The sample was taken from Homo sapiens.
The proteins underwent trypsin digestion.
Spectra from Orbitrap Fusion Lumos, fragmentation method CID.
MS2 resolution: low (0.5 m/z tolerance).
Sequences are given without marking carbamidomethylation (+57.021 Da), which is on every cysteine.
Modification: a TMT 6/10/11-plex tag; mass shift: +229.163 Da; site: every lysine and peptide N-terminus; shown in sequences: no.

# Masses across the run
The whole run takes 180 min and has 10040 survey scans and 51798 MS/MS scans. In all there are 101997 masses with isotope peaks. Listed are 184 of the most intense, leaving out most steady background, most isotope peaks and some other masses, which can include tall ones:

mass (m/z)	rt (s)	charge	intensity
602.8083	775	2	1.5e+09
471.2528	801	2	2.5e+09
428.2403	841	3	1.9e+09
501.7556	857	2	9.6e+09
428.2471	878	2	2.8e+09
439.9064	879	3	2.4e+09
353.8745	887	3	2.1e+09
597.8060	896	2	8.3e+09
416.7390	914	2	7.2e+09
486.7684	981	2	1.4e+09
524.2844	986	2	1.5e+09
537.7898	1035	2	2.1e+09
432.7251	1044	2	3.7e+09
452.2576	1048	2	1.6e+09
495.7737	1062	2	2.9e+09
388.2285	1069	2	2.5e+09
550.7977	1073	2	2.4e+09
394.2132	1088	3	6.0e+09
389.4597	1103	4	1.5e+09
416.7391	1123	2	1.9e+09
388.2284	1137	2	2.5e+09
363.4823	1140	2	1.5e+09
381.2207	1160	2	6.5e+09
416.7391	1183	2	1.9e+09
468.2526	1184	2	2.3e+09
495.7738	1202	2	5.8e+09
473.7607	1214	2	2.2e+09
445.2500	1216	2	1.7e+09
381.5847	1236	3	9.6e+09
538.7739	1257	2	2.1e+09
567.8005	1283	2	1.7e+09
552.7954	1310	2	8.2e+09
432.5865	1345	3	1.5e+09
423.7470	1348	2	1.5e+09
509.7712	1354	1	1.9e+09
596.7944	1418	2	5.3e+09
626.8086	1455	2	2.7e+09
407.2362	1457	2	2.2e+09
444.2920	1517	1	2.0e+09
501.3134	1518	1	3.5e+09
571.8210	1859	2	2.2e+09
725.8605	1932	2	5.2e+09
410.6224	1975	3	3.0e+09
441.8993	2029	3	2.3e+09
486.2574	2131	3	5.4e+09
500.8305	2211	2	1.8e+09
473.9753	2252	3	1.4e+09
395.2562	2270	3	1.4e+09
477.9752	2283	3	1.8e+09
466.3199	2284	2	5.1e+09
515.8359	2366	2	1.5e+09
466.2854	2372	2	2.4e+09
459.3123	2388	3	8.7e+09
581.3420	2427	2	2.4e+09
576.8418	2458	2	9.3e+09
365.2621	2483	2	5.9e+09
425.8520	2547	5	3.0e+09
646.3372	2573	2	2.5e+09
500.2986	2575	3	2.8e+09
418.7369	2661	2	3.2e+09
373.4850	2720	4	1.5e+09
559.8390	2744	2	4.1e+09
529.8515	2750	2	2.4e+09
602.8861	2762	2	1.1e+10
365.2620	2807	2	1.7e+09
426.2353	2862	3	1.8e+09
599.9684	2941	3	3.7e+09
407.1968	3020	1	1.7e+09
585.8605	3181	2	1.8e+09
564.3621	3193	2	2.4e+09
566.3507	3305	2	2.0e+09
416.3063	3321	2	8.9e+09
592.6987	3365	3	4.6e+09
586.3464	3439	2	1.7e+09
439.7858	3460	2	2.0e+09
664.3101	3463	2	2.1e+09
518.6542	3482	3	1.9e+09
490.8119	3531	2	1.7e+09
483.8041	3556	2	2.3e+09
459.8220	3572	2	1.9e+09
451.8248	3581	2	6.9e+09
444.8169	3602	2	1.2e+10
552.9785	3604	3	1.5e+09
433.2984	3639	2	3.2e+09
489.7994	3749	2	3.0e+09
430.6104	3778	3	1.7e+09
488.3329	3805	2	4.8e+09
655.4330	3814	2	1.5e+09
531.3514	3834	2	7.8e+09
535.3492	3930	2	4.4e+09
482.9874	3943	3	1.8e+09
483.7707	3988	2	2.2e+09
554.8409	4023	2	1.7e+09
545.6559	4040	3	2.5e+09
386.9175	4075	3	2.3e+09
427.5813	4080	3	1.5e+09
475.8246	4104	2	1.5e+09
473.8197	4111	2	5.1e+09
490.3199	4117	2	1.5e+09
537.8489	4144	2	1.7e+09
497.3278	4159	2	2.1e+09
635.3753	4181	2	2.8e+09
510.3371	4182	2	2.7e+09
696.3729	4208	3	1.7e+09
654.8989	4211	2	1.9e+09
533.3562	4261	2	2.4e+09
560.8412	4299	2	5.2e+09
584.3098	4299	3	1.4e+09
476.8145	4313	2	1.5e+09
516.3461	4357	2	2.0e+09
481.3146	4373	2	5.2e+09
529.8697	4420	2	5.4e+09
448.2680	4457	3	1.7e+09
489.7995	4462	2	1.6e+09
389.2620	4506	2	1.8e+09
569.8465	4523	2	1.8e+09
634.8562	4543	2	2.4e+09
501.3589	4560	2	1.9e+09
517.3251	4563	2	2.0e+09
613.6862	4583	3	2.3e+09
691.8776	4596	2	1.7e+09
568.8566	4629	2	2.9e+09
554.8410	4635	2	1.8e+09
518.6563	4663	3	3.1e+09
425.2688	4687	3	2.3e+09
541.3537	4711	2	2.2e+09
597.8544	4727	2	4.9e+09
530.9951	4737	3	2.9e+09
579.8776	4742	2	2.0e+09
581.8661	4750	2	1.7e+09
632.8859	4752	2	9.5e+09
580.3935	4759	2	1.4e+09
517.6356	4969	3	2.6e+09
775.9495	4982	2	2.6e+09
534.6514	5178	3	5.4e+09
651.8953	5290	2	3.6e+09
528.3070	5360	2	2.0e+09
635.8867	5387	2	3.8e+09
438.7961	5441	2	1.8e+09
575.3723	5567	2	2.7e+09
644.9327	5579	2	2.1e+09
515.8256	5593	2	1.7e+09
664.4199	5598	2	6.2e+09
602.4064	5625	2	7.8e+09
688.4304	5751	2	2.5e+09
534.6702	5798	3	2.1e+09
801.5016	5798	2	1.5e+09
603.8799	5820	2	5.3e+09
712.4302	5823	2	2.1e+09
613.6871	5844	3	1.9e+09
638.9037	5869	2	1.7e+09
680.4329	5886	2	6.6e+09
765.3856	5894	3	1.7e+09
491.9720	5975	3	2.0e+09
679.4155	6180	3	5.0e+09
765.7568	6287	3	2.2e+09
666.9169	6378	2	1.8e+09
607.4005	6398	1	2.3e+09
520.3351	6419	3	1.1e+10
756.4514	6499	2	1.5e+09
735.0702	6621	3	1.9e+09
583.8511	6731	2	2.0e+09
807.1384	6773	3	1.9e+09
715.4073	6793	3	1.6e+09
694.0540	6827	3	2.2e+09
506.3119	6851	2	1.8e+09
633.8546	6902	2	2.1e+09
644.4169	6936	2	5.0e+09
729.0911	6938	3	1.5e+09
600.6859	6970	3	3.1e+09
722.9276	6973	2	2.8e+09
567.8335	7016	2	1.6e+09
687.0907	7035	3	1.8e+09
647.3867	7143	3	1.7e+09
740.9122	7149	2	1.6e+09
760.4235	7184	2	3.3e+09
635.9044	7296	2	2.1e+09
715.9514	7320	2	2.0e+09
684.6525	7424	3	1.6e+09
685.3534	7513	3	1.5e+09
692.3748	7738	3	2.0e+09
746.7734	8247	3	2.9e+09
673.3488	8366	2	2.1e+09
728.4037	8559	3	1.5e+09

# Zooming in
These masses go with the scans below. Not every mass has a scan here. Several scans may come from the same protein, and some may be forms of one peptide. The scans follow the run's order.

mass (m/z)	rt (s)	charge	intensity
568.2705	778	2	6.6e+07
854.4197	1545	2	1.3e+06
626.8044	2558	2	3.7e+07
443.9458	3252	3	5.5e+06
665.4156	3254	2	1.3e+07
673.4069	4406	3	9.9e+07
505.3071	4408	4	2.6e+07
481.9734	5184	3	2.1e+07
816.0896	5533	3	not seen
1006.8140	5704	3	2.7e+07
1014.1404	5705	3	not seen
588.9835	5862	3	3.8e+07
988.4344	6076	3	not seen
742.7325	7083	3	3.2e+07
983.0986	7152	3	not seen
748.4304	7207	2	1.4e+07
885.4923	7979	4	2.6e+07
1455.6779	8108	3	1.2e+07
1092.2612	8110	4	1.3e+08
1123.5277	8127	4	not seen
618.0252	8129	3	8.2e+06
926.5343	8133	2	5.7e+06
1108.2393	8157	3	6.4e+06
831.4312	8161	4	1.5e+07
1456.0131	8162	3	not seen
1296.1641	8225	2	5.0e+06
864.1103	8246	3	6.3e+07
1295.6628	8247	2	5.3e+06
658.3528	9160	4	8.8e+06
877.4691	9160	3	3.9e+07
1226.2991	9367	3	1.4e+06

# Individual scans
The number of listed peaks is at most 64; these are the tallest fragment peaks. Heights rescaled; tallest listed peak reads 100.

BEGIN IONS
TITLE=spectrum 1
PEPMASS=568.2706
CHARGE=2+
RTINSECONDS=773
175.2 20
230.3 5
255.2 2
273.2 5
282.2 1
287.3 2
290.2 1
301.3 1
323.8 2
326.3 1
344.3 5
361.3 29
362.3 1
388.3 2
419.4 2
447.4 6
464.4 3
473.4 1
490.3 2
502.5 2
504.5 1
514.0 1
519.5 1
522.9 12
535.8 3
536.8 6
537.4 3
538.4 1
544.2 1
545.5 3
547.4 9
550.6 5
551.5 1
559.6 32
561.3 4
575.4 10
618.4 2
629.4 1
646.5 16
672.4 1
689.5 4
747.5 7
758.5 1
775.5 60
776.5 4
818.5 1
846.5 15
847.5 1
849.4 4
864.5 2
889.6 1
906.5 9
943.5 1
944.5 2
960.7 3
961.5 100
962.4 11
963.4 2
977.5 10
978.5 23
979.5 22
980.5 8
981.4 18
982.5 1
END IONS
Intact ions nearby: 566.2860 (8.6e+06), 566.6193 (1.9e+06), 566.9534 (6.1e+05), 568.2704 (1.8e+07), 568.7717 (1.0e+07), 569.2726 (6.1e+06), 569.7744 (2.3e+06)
Peak assignments: {"y1": 175.2, "y2-NH3": 273.2, "b1": 287.3, "y2": 290.2, "y3-NH3": 344.3, "y3": 361.3, "y3 M+1": 362.3, "a2": 419.4, "b2": 447.4, "y4": 490.3, "a3": 547.4, "parent-H2O++": 559.6, "y5": 561.3, "b3": 575.4, "a4": 618.4, "b4": 646.5, "y6": 689.5, "a5": 747.5, "b5": 775.5, "b5 M+1": 776.5, "b6": 846.5, "b6 M+1": 847.5, "y7": 849.4, "b7": 961.5, "b7 M+1": 962.4}
Matches: {"GCQAEADR": "99%"}
From: RRP12-like protein (RRP12, Q5JTH9)

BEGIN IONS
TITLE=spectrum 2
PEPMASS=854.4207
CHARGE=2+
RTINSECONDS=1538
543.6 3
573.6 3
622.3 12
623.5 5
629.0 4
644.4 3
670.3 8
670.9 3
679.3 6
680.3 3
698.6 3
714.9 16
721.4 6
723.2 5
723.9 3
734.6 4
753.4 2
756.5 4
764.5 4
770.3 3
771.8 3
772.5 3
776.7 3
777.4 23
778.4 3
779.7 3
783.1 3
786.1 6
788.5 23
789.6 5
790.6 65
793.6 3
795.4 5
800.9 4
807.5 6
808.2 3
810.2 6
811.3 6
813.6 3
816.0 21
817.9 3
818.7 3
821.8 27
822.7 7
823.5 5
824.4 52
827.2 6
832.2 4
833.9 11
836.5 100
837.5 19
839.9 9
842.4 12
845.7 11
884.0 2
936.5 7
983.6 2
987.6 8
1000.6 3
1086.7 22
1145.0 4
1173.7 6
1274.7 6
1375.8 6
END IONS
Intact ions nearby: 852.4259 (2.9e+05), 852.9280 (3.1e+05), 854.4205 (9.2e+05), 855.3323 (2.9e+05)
Peak assignments: {"y6": 622.3, "y6 M+1": 623.5, "b4": 644.4, "y7": 721.4, "b5": 772.5, "b6-NH3": 842.4, "parent-H2O++": 845.7, "y9": 936.5, "b7": 987.6, "b8": 1086.7, "b9": 1173.7, "b10": 1274.7, "b11": 1375.8}
Matches: {"QQSAQSQVSTTAEN": "90%"}
From: RNA cytidine acetyltransferase (NAT10, Q9H0A0)

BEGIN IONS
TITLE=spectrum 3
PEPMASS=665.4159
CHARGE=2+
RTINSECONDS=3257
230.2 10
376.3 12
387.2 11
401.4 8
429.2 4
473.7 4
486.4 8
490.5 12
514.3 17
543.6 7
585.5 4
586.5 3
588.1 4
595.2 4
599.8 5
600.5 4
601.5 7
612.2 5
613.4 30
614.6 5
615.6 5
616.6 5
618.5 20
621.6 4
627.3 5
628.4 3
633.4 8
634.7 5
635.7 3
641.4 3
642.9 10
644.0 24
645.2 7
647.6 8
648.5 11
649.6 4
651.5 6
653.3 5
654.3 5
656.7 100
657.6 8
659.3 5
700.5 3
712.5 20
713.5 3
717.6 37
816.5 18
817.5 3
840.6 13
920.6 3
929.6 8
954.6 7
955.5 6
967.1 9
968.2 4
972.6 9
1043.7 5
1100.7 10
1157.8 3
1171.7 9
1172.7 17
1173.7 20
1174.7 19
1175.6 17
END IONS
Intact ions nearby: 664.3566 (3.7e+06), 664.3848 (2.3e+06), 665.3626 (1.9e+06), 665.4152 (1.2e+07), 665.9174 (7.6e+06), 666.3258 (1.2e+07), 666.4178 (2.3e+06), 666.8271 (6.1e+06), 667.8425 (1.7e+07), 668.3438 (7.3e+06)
Peak assignments: {"y1": 376.3, "b2": 401.4, "a3": 486.4, "y2": 490.5, "b3": 514.3, "a4": 585.5, "y3-H2O": 600.5, "y3-NH3": 601.5, "b4": 613.4, "b4 M+1": 614.6, "y3": 618.5, "parent-H2O++": 656.7, "y4-NH3": 700.5, "b5": 712.5, "b5 M+1": 713.5, "y4": 717.6, "y5": 816.5, "y5 M+1": 817.5, "b6": 840.6, "y6": 929.6, "b7": 954.6, "y7": 1043.7}
Matches: {"GNLVVQNK": "99%"}
From: Protein timeless homolog (TIMELESS, Q9UNS1)

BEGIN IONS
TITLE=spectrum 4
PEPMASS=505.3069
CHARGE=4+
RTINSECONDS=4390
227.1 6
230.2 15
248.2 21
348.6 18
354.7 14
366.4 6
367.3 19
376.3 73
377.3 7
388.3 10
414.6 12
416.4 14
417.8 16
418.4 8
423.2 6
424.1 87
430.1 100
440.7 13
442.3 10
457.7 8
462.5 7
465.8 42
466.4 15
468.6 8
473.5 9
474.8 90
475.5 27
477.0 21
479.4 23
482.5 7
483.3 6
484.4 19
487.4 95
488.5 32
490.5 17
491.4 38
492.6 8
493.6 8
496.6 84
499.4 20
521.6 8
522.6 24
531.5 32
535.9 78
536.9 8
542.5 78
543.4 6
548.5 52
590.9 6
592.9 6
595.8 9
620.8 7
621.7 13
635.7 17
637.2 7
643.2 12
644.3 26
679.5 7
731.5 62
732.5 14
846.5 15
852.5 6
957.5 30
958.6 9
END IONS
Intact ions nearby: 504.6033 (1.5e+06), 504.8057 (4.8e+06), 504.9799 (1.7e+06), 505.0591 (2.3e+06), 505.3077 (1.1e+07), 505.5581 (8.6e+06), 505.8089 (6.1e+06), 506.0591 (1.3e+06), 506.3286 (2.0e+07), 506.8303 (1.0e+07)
Peak assignments: {"y2++": 367.3, "y1": 376.3, "y1 M+1": 377.3, "y7+++": 430.1, "b2": 442.3, "y8+++": 468.6, "y4++": 474.8, "b7++": 479.4, "y5++": 531.5, "b8++": 535.9, "b9++": 592.9, "y6++": 595.8, "b5": 731.5, "b5 M+1": 732.5, "b7": 957.5, "b7 M+1": 958.6}
Matches: {"LVSSDPEINTKK": "99%"}
From: Nuclear migration protein nudC (NUDC, Q9Y266)

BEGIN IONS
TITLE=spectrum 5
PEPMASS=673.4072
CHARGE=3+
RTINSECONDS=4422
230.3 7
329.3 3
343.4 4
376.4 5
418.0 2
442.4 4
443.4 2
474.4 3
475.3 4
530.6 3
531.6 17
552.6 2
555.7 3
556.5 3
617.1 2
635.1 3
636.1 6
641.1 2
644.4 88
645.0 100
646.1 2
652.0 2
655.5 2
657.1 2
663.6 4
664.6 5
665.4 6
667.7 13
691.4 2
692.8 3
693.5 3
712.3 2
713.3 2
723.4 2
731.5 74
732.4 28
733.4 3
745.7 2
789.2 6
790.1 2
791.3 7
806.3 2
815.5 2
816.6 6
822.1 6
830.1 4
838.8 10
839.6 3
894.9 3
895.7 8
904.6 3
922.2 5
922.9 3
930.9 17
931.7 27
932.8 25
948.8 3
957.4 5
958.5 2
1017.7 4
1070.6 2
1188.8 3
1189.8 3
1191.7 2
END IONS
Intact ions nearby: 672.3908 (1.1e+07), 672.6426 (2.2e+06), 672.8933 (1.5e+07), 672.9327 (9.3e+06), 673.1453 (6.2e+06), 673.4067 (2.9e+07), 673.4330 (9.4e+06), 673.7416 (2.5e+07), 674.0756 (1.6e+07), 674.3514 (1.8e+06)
Same neutral mass as scan 4, at another charge. Shared peaks include that scan's b2, b5, y1 and y5++.
Peak assignments: {"b1": 343.4, "y1": 376.4, "y3++": 418.0, "b2": 442.4, "y5++": 531.6, "y7++": 644.4, "parent-H2O+++": 667.7, "b5": 731.5, "b5 M+1": 732.4, "y10++": 789.2, "y3-H2O": 816.6, "b11++": 822.1, "y11++": 838.8, "y4-NH3": 931.7, "y4": 948.8, "b8": 1070.6}
Matches: {"LVSSDPEINTKK": "99%"}
From: Nuclear migration protein nudC (NUDC, Q9Y266)

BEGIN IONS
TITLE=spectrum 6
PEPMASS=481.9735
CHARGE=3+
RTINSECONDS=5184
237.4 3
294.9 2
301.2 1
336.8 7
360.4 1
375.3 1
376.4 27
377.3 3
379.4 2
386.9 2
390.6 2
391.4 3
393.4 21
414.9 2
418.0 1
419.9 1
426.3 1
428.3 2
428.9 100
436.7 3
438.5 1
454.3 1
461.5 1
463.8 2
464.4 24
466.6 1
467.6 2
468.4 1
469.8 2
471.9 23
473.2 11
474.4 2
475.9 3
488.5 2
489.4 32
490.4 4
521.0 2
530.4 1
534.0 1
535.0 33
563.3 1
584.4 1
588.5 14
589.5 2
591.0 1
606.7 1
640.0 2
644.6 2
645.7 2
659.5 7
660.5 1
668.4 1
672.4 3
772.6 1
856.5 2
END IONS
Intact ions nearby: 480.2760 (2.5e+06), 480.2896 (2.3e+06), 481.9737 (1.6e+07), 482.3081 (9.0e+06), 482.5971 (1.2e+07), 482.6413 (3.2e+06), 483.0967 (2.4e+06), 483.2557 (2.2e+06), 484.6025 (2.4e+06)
Peak assignments: {"b4++": 336.8, "y1": 376.4, "y1 M+1": 377.3, "y5++": 386.9, "b1 or b5++": 393.4, "b6++": 428.9, "y2": 489.4, "y2 M+1": 490.4, "b8++": 535.0, "y3": 588.5, "y3 M+1": 589.5, "y4": 659.5, "y4 M+1": 660.5, "b4": 672.4}
Matches: {"YHAALAVLK": "99%"}
From: Peroxisomal membrane protein 4 (PXMP4, Q9Y6I8)

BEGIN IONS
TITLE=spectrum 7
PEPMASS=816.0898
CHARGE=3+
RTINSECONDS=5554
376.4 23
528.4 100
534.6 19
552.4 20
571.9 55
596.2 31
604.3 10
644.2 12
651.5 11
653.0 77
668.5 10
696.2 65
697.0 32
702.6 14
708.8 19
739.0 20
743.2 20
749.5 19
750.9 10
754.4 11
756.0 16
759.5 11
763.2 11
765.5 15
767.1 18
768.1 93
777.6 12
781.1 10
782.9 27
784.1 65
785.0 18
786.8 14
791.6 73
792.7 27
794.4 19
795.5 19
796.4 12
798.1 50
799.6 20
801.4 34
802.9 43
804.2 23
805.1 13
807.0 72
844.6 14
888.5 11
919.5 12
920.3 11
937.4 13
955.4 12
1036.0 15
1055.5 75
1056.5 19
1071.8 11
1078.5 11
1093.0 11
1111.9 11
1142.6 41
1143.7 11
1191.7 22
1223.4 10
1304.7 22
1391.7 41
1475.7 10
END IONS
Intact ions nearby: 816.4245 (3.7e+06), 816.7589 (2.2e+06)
Peak assignments: {"y1": 376.4, "y7++": 528.4, "y8++": 571.9, "b9++": 596.2, "b4 or y3": 604.3, "b10++": 653.0, "b11++": 696.2, "b17++": 1036.0, "y7": 1055.5, "y7 M+1": 1056.5, "b8": 1078.5, "y8": 1142.6, "y8 M+1": 1143.7, "b9": 1191.7, "b10": 1304.7, "b11": 1391.7}
Matches: {"TESGEETDLISPPQEEVK": "90%"}
From: Trans-Golgi network integral membrane protein 2 (TGOLN2, O43493)

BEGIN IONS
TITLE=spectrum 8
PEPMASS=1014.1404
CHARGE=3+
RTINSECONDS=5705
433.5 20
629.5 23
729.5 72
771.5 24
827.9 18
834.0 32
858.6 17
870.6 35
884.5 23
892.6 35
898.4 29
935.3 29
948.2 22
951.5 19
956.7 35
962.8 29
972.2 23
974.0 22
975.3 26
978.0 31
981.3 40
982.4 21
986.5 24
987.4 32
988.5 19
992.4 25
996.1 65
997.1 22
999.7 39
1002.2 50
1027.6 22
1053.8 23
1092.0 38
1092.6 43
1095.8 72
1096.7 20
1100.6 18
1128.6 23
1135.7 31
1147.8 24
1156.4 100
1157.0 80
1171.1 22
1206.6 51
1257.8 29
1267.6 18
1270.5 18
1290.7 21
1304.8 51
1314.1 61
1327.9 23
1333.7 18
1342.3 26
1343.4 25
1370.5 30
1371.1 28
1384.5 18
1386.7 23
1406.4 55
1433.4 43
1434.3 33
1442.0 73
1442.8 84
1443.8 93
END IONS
Peak assignments: {"y2": 433.5, "b4": 629.5, "y5": 729.5, "b6": 771.5, "y12++": 827.9, "y6": 858.6, "b7": 870.6, "y13++": 892.6, "y14-H2O++": 948.2, "y14++": 956.7, "b15++": 962.8, "y7": 987.4, "y7 M+1": 988.5, "b8": 999.7, "b16++": 1027.6, "b17++": 1092.0, "a9": 1100.6, "b9": 1128.6, "y17++": 1135.7, "b18-H2O++": 1147.8, "b18++": 1156.4, "y18++": 1171.1, "y19++": 1206.6, "b10": 1257.8, "y9": 1267.6, "y20++": 1270.5, "b21++": 1304.8, "y21++": 1314.1, "y22++": 1370.5, "b11": 1386.7}
Matches: {"ALSQAAVEEEEEEEEEEEPAQGK with a sodium ion in place of a proton (+21.982 Da); the site is not settled": "90%"}
From: RRP12-like protein (RRP12, Q5JTH9)

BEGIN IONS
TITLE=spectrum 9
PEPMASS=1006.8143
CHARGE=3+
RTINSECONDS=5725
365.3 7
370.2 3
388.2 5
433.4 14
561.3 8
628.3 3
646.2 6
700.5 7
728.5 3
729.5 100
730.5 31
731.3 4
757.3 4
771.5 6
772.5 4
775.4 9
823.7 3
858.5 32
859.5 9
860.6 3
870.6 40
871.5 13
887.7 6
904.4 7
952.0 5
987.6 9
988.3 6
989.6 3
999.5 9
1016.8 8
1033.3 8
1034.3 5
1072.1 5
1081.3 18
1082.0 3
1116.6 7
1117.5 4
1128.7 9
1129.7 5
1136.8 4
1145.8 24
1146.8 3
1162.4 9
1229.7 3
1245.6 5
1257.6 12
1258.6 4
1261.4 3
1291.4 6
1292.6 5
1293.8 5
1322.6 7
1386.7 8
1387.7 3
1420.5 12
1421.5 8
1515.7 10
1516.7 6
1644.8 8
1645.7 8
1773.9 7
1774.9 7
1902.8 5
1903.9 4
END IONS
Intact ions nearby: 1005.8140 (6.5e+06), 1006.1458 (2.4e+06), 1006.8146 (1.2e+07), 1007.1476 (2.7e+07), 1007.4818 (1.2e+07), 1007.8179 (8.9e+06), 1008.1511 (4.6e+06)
Relative to scan 8, the neutral mass is about 21.98 Da lighter. Recurring here: that scan's b8, b9, b10, b11, y2, y5, y6 and y7. Moved by the same mass, divided by the ion's charge: that scan's b15++ to 952.0, b17++ to 1081.3, b18++ to 1145.8, y9 to 1245.6.
Peak assignments: {"y5++": 365.3, "y2": 433.4, "y3": 561.3, "b5": 700.5, "y5": 729.5, "y5 M+1": 730.5, "b6": 771.5, "b6 M+1": 772.5, "y6": 858.5, "y6 M+1": 859.5, "b7": 870.6, "b7 M+1": 871.5, "b15++": 952.0, "y7": 987.6, "b8": 999.5, "b17-H2O++": 1072.1, "b17++": 1081.3, "y8": 1116.6, "y8 M+1": 1117.5, "b9": 1128.7, "b9 M+1": 1129.7, "b18++": 1145.8, "y9": 1245.6, "b10": 1257.6, "b10 M+1": 1258.6, "b11": 1386.7, "b11 M+1": 1387.7, "b12": 1515.7, "b12 M+1": 1516.7, "b13": 1644.8, "b13 M+1": 1645.7, "b14": 1773.9, "b14 M+1": 1774.9, "b15": 1902.8, "b15 M+1": 1903.9}
Matches: {"ALSQAAVEEEEEEEEEEEPAQGK": "99%"}
From: RRP12-like protein (RRP12, Q5JTH9)

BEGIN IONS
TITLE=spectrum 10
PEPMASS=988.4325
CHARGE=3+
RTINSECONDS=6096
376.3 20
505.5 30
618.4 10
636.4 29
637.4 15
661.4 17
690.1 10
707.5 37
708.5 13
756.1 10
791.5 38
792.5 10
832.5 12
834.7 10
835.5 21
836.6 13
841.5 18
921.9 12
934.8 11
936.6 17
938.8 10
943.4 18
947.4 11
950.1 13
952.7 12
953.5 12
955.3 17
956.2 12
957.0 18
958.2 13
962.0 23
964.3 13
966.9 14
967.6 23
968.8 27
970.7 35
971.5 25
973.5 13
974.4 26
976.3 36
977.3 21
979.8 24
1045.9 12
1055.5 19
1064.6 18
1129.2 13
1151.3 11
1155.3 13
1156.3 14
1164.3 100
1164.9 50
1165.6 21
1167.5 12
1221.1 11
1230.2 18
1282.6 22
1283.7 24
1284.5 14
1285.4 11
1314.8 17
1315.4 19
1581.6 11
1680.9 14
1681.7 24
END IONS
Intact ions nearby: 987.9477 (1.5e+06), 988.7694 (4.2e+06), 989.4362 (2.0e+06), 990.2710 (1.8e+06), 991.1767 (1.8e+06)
Peak assignments: {"y1": 376.3, "y2": 505.5, "y3-H2O": 618.4, "y3": 636.4, "y3 M+1": 637.4, "b4": 661.4, "y4": 707.5, "y4 M+1": 708.5, "b11++": 756.1, "b12++": 791.5, "y5": 835.5, "y5 M+1": 836.6, "y6": 936.6, "b17-H2O++": 1055.5, "b17++": 1064.6, "b19++": 1164.3, "y9": 1282.6, "b12": 1581.6, "b13": 1680.9}
Matches: {"NADMSEDM(ox)QQDAVDCATQAMEK selected as M+1": "55%", "N(deam)ADMSEDM(ox)QQDAVDCATQAMEK": "10%", "NADMSEDM(ox)Q(deam)QDAVDCATQAMEK": "10%", "NADMSEDM(ox)QQ(deam)DAVDCATQAMEK": "10%"}
From: Dynein light chain 2, cytoplasmic (DYNLL2, Q96FJ2)

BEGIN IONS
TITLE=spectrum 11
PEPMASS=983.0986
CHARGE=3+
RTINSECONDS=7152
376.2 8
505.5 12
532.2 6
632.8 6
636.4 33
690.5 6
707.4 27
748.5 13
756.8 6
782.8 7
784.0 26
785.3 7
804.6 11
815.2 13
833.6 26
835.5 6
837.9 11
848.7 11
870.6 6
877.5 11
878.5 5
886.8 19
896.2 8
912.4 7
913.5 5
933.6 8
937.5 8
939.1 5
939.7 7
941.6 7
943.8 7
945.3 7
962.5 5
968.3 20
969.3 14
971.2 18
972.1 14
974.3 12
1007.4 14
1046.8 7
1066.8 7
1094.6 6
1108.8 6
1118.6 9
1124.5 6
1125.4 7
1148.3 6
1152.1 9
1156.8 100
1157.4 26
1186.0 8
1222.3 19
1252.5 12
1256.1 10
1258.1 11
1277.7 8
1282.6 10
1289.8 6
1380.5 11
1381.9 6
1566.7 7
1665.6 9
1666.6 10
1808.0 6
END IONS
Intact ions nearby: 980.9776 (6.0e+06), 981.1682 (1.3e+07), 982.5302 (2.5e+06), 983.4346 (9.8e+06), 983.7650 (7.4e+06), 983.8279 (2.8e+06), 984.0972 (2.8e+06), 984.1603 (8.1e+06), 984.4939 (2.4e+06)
Peak assignments: {"y1": 376.2, "y2": 505.5, "y3": 636.4, "y4-NH3": 690.5, "y4": 707.4, "b11++": 748.5, "b12++": 784.0, "b13++": 833.6, "y5": 835.5, "y13++": 848.7, "y14++": 912.4, "b15++": 971.2, "y7": 1007.4, "b8": 1124.5, "b19++": 1156.8, "b20++": 1222.3, "b9": 1252.5, "b21-H2O++": 1277.7, "y9": 1282.6, "b10": 1380.5, "b12": 1566.7, "b13": 1665.6, "b13 M+1": 1666.6}
Matches: {"N(deam)ADMSEDMQQDAVDCATQAMEK": "85%"}
From: Dynein light chain 2, cytoplasmic (DYNLL2, Q96FJ2)

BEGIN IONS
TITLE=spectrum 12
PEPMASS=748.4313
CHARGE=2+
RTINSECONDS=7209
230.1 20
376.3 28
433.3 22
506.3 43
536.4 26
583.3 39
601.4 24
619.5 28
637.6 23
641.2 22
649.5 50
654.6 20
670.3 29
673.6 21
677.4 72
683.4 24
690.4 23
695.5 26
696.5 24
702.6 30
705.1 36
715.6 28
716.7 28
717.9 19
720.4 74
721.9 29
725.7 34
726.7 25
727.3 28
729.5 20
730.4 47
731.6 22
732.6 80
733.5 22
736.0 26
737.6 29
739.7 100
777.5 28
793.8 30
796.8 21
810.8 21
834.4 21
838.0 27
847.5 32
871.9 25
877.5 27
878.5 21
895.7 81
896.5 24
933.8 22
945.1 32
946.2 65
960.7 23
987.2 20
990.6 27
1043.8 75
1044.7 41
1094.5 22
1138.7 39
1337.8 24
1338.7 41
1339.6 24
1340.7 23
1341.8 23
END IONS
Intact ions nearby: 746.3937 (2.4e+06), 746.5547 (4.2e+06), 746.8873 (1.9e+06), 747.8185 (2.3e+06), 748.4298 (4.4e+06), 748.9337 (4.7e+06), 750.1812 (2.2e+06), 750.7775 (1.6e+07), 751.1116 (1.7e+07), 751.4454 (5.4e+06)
Peak assignments: {"y1": 376.3, "b2": 506.3, "y2": 536.4, "b3-H2O": 601.4, "b3": 619.5, "y3": 649.5, "b4-H2O": 730.4, "b4-H2O M+1": 731.6, "parent-H2O++": 739.7, "b5": 847.5, "y5": 877.5, "b6": 960.7, "y6": 990.6}
Matches: {"FEIEVLCK": "95%"}
From: CCR4-NOT transcription complex subunit 1 (CNOT1, A5YKK6)

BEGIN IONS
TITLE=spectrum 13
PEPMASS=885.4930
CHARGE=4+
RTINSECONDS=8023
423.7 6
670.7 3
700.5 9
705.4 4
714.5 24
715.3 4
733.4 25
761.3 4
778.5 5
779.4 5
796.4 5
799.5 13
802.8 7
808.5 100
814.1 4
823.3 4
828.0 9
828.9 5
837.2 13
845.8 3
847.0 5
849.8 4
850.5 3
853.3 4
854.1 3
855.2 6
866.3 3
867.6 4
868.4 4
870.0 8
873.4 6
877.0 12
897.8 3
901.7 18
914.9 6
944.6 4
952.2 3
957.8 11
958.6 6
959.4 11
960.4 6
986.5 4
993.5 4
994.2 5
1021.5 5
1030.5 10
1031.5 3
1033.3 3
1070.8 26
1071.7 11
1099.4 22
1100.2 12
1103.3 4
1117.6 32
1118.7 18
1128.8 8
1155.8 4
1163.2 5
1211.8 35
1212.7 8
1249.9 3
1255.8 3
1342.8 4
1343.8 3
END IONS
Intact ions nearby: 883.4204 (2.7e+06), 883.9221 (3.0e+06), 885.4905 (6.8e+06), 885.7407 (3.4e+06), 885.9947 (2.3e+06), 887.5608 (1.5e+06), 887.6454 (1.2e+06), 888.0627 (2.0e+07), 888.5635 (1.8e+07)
Peak assignments: {"b4 or b11++": 700.5, "y8++ or y15+++": 714.5, "y2 or y16+++": 733.4, "b5": 799.5, "y18+++": 808.5, "y10++": 828.0, "y19+++": 837.2, "y11++": 901.7, "y4-NH3": 944.6, "b6": 959.4, "b6 M+1": 960.4, "b7": 1030.5, "b7 M+1": 1031.5, "y15++": 1070.8, "y16++": 1099.4, "b8": 1117.6, "b8 M+1": 1118.7, "y17++": 1163.2, "y18++": 1211.8, "b10": 1342.8, "b10 M+1": 1343.8}
Matches: {"VLEEVCASPQGPGALFVQSHLEDLKK": "99%"}
From: RRP12-like protein (RRP12, Q5JTH9)

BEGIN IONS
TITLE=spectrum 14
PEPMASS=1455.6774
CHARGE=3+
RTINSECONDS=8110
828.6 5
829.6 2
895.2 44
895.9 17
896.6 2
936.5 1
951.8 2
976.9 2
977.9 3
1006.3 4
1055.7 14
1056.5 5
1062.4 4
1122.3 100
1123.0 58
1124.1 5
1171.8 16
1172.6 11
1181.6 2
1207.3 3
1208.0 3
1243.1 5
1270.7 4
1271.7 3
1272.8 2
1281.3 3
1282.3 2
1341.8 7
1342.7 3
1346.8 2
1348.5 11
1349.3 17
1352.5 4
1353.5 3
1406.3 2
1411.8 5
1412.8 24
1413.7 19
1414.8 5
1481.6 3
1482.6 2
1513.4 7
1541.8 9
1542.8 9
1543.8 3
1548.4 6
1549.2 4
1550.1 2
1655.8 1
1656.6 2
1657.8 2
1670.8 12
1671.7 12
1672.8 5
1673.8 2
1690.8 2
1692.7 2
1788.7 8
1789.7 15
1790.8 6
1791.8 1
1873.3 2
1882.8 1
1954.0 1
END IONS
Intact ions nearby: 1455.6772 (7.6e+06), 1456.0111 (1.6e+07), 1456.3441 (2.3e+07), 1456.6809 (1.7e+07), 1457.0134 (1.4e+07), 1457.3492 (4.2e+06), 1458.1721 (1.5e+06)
Peak assignments: {"y16++": 895.2, "y20++": 1122.3, "y21++ or b9": 1171.8, "y22++": 1207.3, "b10": 1270.7, "b10 M+1": 1271.7, "b11": 1341.8, "b11 M+1": 1342.7, "y25++": 1348.5, "y12": 1352.5, "y12 M+1": 1353.5, "b12 or y26++": 1412.8, "y13": 1481.6, "y13 M+1": 1482.6, "b13": 1541.8, "b13 M+1": 1542.8, "y29++": 1548.4, "b14": 1670.8, "b14 M+1": 1671.7, "y16": 1788.7}
Matches: {"LGLGIDEDEVAAEEPNAAVPDEIPPLEGDEDASRMEEVD": "90%"}
From: Heat shock protein HSP 90-beta (HSP90AB1, P08238)

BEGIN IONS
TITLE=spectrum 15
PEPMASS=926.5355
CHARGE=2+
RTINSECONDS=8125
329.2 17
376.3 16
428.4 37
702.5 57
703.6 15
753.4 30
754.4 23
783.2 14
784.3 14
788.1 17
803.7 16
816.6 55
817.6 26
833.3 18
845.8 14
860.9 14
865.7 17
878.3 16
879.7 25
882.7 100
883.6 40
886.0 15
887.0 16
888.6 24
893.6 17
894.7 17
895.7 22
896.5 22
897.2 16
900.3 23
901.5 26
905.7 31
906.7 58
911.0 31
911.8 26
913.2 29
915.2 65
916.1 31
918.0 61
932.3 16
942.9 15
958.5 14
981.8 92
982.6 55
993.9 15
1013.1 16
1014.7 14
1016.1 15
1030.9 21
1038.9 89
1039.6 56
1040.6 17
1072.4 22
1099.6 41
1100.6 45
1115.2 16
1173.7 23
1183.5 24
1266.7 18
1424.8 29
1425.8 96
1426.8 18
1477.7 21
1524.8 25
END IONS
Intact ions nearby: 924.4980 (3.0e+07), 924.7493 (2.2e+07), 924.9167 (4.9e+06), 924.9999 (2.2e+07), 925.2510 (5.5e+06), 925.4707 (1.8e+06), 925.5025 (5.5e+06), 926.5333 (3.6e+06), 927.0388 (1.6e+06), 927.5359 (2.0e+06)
Peak assignments: {"b1": 329.2, "y1": 376.3, "b2": 428.4, "b5": 753.4, "y6": 865.7, "parent-H2O++": 918.0, "y8": 1099.6, "b8-H2O": 1100.6, "y11": 1424.8}
Matches: {"VVPLDFSMSSLAK": "95%"}
From: Mismatch repair endonuclease PMS2 (PMS2, P54278)

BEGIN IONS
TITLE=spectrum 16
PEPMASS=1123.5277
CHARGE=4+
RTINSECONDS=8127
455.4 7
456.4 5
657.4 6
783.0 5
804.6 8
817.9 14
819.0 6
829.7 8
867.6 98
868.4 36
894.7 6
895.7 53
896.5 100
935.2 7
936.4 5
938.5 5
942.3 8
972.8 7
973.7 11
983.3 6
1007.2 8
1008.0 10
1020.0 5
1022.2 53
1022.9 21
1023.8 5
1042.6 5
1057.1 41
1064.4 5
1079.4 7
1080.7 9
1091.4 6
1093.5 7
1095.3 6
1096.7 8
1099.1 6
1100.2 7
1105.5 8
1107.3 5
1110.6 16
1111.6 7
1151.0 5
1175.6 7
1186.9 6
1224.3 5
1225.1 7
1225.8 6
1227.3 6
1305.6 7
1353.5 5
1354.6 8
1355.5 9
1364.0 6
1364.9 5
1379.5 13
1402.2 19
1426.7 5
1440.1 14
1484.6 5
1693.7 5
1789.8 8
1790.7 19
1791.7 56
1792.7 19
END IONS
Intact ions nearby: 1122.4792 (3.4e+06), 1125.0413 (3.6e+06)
Peak assignments: {"y5": 657.4, "y6": 804.6, "b13++": 817.9, "b14++": 867.6, "b17++": 1022.2, "y18-H2O++": 1110.6, "y9": 1175.6, "y23++": 1379.5}
Matches: {"AADDREEDGCSQAVPLVPLTEENEEAMENEQFQQLLR selected as M+1": "40%", "AADDREEDGCSQAVPLVPLTEENEEAMEN(deam)EQFQQLLR": "10%"}
Deamidation and a 13C precursor both add about 1 Da.
From: Protein timeless homolog (TIMELESS, Q9UNS1), if the peptide is right

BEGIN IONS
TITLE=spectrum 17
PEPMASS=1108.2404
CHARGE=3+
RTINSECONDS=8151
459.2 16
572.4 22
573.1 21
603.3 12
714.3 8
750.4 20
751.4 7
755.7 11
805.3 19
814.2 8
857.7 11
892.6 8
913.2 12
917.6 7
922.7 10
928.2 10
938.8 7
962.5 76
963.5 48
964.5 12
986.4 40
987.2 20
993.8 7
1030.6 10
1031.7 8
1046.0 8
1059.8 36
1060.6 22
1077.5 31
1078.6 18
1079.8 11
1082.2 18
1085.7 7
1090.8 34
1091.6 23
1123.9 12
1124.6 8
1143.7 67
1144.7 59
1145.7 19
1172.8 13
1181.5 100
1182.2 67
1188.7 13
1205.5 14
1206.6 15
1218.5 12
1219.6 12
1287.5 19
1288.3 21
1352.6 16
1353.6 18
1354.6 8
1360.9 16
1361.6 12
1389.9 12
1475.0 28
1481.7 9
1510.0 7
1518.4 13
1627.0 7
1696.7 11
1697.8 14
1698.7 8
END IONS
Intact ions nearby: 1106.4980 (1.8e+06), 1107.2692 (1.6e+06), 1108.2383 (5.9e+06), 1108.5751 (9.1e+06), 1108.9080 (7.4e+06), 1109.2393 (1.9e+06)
Peak assignments: {"b5++": 459.2, "b7++": 572.4, "y7": 603.3, "b9++": 714.3, "y8": 750.4, "y8 M+1": 751.4, "y15++": 805.3, "b11++": 814.2, "b12++": 857.7, "b13-H2O++": 913.2, "b5": 917.6, "y10": 962.5, "y10 M+1": 963.5, "b14++": 986.4, "b6": 1030.6, "b6 M+1": 1031.7, "b15++": 1059.8, "y11": 1077.5, "y11 M+1": 1078.6, "y20++": 1090.8, "b16++": 1123.9, "b7": 1143.7, "b7 M+1": 1144.7, "b17++": 1181.5, "y12": 1205.5, "b19++": 1287.5, "y13": 1352.6, "b20++": 1360.9, "b10-H2O": 1510.0, "b11": 1627.0, "y16": 1696.7}
Matches: {"KASGDLIPWTVSEQFQDPDFGGLSGGR": "90%"}
From: RNA cytidine acetyltransferase (NAT10, Q9H0A0)

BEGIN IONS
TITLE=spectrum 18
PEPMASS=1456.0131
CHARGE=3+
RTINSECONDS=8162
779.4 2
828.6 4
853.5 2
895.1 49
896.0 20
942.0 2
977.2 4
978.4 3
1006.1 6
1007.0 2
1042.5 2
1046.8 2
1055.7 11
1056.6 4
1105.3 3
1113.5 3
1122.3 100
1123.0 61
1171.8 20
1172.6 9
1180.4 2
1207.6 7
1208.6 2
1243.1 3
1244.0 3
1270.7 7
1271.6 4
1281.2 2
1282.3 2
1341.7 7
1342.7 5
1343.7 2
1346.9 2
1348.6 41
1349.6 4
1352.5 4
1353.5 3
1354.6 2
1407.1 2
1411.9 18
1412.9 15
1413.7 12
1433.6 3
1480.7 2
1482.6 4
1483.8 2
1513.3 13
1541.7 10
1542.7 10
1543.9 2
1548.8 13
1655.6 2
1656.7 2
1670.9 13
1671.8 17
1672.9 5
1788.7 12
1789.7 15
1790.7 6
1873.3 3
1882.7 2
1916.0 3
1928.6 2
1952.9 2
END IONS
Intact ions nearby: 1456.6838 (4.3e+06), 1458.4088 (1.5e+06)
Peak assignments: {"y16++": 895.1, "b8": 1042.5, "y20++": 1122.3, "y21++ or b9": 1171.8, "b10": 1270.7, "b10 M+1": 1271.6, "b11": 1341.7, "b11 M+1": 1342.7, "y25++": 1348.6, "y12": 1352.5, "y12 M+1": 1353.5, "y28++": 1513.3, "b13": 1541.7, "b13 M+1": 1542.7, "y29++": 1548.8, "b14": 1670.9, "y16": 1788.7, "y16 M+1": 1789.7, "b34++": 1873.3}
Matches: {"LGLGIDEDEVAAEEPN(deam)AAVPDEIPPLEGDEDASRMEEVD": "20%", "LGLGIDEDEVAAEEPNAAVPDEIPPLEGDEDASRMEEVD selected as M+1": "20%"}
From: Heat shock protein HSP 90-beta (HSP90AB1, P08238), if the peptide is right

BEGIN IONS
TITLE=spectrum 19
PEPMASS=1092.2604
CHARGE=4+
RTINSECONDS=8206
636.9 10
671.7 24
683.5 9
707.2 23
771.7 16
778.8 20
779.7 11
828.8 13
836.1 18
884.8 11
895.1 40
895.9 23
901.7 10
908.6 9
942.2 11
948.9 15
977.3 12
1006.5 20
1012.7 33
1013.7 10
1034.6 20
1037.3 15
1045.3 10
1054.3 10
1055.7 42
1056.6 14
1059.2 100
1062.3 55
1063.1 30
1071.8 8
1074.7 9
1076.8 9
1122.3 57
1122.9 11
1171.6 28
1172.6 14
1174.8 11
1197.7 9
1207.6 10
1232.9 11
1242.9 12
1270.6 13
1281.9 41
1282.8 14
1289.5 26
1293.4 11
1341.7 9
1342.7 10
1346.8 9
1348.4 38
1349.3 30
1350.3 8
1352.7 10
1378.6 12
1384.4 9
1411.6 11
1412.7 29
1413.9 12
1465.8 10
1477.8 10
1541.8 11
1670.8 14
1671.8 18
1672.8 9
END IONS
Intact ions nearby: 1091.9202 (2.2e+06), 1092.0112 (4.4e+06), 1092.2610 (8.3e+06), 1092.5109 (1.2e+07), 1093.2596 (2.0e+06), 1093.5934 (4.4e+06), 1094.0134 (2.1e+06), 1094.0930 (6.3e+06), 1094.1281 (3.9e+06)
Peak assignments: {"b5": 683.5, "y16++": 895.1, "b18++": 1012.7, "b19++": 1062.3, "y20++": 1122.3, "b9 or y21++": 1171.6, "b22++": 1232.9, "y23++": 1242.9, "b10": 1270.6, "b23++": 1289.5, "b11": 1341.7, "y25++": 1348.4, "y12": 1352.7, "b12 or y26++": 1412.7, "b13": 1541.8, "b14": 1670.8, "b14 M+1": 1671.8}
Matches: {"LGLGIDEDEVAAEEPNAAVPDEIPPLEGDEDASRMEEVD selected as M+1": "30%", "LGLGIDEDEVAAEEPN(deam)AAVPDEIPPLEGDEDASRMEEVD": "10%"}
From: Heat shock protein HSP 90-beta (HSP90AB1, P08238), if the peptide is right

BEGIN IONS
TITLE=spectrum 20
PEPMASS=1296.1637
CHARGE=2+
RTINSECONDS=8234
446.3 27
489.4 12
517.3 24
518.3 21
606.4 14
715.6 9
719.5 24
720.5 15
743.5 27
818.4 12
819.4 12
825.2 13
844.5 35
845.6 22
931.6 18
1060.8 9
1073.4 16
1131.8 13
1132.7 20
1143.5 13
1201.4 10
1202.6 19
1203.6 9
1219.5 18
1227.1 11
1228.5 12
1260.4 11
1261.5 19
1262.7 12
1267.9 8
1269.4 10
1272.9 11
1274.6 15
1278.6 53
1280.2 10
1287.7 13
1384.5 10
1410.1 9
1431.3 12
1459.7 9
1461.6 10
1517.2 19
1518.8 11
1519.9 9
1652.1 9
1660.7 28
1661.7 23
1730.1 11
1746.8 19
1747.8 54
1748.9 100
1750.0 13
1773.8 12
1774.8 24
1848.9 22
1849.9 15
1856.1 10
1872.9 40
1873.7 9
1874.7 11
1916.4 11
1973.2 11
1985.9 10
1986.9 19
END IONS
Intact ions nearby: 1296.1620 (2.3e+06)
Peak assignments: {"b2": 446.3, "a3": 489.4, "b3": 517.3, "y3": 606.4, "y4": 719.5, "b5": 743.5, "b6": 844.5, "b6 M+1": 845.6, "y6": 931.6, "y7": 1060.8, "y8": 1131.8, "b11": 1459.7, "y11": 1518.8, "y11 M+1": 1519.9, "y13": 1746.8}
Matches: {"SEAPETPMEEEAELVLTEK selected as M+1": "99%"}
From: RRP12-like protein (RRP12, Q5JTH9)

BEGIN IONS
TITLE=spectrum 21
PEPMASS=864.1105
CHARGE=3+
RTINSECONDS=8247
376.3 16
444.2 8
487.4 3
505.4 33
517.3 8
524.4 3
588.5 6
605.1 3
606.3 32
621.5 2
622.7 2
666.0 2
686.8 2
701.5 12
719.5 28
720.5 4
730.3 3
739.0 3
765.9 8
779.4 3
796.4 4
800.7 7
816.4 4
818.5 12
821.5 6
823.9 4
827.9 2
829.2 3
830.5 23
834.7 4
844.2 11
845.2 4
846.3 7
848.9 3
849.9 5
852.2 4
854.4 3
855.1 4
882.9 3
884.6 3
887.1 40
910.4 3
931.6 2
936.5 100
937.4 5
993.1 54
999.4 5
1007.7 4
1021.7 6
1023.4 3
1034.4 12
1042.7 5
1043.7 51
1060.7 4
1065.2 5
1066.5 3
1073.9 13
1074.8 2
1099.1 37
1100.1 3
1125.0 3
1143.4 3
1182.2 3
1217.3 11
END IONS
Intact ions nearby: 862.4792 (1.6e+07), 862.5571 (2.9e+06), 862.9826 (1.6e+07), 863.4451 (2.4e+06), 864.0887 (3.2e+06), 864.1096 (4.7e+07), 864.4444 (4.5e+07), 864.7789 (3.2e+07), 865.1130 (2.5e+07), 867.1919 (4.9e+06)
Peak assignments: {"y1": 376.3, "y2": 505.4, "b3": 517.3, "y3": 606.3, "y4-H2O": 701.5, "y4": 719.5, "y4 M+1": 720.5, "b11++": 730.3, "b12++": 765.9, "y5": 818.5, "b13++": 830.5, "b14++": 887.1, "y6": 931.6, "b15++": 936.5, "b16++": 993.1, "b17-H2O++": 1034.4, "y7-H2O": 1042.7, "b17++": 1043.7, "y7": 1060.7, "b18-H2O++": 1099.1}
Matches: {"SEAPETPMEEEAELVLTEK": "99%"}
From: RRP12-like protein (RRP12, Q5JTH9)

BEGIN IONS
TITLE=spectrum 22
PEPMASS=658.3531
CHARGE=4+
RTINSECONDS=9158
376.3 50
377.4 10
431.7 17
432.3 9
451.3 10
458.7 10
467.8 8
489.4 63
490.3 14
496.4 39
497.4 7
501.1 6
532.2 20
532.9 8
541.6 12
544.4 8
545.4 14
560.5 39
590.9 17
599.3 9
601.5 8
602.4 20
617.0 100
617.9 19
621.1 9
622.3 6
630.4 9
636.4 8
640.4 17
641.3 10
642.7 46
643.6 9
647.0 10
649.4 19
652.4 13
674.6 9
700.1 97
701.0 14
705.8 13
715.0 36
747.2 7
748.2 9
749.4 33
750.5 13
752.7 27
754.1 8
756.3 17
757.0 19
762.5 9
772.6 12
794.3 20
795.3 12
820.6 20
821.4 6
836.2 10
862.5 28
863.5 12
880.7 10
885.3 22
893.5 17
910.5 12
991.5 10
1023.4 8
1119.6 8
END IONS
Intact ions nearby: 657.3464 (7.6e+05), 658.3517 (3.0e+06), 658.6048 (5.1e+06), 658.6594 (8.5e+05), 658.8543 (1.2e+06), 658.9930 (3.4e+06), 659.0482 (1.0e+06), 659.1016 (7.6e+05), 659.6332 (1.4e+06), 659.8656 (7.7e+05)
Peak assignments: {"y1": 376.3, "y1 M+1": 377.4, "y2": 489.4, "y2 M+1": 490.3, "b7++": 496.4, "y6++": 501.1, "y7++": 544.4, "b8++": 560.5, "b9++": 617.0, "b4": 636.4, "y9++": 642.7, "y3": 652.4, "b10++": 674.6, "y10++": 700.1, "b5": 749.4, "b5 M+1": 750.5, "y11++": 756.3, "b12++": 772.6, "y12++": 820.6, "b6": 862.5, "b6 M+1": 863.5, "y13++": 885.3, "b7": 991.5, "b8": 1119.6}
Matches: {"MGMSIIEQLDPVSFSNYLK": "99%"}
From: Protein MEMO1 (MEMO1, Q9Y316)

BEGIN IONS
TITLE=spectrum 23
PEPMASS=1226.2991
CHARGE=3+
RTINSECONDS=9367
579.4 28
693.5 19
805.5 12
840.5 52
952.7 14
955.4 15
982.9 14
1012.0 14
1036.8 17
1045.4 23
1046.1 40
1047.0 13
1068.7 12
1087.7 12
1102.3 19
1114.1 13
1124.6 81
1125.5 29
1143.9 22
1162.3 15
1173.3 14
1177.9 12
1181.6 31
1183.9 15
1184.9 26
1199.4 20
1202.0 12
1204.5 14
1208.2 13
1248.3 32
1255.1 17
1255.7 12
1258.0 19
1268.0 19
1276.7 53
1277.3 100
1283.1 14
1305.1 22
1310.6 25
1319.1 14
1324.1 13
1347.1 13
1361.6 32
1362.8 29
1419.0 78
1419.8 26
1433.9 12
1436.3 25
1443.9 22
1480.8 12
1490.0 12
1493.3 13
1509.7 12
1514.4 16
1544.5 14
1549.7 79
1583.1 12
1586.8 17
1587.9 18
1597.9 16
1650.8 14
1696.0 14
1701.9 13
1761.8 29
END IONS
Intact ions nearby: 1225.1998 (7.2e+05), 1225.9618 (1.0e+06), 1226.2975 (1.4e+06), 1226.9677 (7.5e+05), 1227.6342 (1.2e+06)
Peak assignments: {"b3": 579.4, "b5": 805.5, "y5": 840.5, "y6": 955.4, "b17++": 1045.4, "y7": 1068.7, "b18++": 1102.3, "b8": 1124.6, "b8 M+1": 1125.5, "y18++": 1177.9, "y8": 1181.6, "b19++": 1183.9, "b20++": 1248.3, "y20++": 1276.7, "y9": 1310.6, "b22++": 1361.6, "b23++": 1419.0, "y23++": 1436.3, "y25++": 1549.7, "y11": 1586.8, "y11 M+1": 1587.9, "b27++": 1650.8, "y12": 1701.9}
Matches: {"AYDILFGDTPRPAQAEDLYEILDSFTEK selected as M+1": "98%"}
From: SH3 domain-containing YSC84-like protein 1 (SH3YL1, Q96HL8)

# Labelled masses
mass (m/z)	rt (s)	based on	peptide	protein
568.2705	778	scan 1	GCQAEADR	RRP12
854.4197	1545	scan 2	QQSAQSQVSTTAEN	NAT10
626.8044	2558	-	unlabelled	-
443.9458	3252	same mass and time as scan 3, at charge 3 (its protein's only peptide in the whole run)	GNLVVQNK	TIMELESS (rests on one peptide)
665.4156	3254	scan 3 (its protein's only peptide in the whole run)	GNLVVQNK	TIMELESS (rests on one peptide)
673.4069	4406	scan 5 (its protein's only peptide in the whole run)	LVSSDPEINTKK	NUDC (rests on one peptide)
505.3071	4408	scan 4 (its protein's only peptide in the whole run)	LVSSDPEINTKK	NUDC (rests on one peptide)
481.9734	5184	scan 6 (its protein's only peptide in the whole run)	YHAALAVLK	PXMP4 (rests on one peptide)
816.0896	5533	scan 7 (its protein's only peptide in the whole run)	TESGEETDLISPPQEEVK	TGOLN2 (rests on one peptide)
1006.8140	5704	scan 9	ALSQAAVEEEEEEEEEEEPAQGK	RRP12
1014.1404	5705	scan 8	ALSQAAVEEEEEEEEEEEPAQGK + a sodium ion in place of a proton (+21.982 Da) (site open)	RRP12
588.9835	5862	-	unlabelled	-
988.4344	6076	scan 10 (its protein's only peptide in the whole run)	NADMSEDM(ox)QQDAVDCATQAMEK selected as M+1 (modification uncertain)	DYNLL2 (rests on one peptide)
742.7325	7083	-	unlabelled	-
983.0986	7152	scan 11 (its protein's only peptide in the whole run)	N(deam)ADMSEDMQQDAVDCATQAMEK	DYNLL2 (rests on one peptide)
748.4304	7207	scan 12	FEIEVLCK	CNOT1
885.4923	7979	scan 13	VLEEVCASPQGPGALFVQSHLEDLKK	RRP12
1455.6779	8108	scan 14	LGLGIDEDEVAAEEPNAAVPDEIPPLEGDEDASRMEEVD	HSP90AB1
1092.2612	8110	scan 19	LGLGIDEDEVAAEEPNAAVPDEIPPLEGDEDASRMEEVD selected as M+1 (only a guess)	HSP90AB1, if the peptide is right
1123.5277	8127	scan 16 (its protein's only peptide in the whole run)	AADDREEDGCSQAVPLVPLTEENEEAMENEQFQQLLR selected as M+1 (only a guess)	TIMELESS, if the peptide is right (rests on one peptide)
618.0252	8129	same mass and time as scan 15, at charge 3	VVPLDFSMSSLAK	PMS2
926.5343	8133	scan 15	VVPLDFSMSSLAK	PMS2
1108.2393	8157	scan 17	KASGDLIPWTVSEQFQDPDFGGLSGGR	NAT10
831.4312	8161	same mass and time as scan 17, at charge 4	KASGDLIPWTVSEQFQDPDFGGLSGGR	NAT10
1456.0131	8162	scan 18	LGLGIDEDEVAAEEPN(deam)AAVPDEIPPLEGDEDASRMEEVD (only a guess)	HSP90AB1, if the peptide is right
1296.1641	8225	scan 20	SEAPETPMEEEAELVLTEK selected as M+1	RRP12
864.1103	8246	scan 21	SEAPETPMEEEAELVLTEK	RRP12
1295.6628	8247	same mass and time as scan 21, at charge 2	SEAPETPMEEEAELVLTEK	RRP12
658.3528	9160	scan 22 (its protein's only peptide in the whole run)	MGMSIIEQLDPVSFSNYLK	MEMO1 (rests on one peptide)
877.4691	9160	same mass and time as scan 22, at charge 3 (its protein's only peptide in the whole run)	MGMSIIEQLDPVSFSNYLK	MEMO1 (rests on one peptide)
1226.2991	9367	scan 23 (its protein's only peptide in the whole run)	AYDILFGDTPRPAQAEDLYEILDSFTEK selected as M+1	SH3YL1 (rests on one peptide)

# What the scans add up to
- Scans 1, 8, 9, 13, 20 and 21: 4 peptides of RRP12-like protein (RRP12, Q5JTH9). These scans cover residues 72-90, 672-679, 794-819 and 1047-1069 of its 1297 residues.
- Scans 2 and 17: 2 peptides of RNA cytidine acetyltransferase (NAT10, Q9H0A0). These scans cover residues 433-446 and 599-625 of its 1025 residues.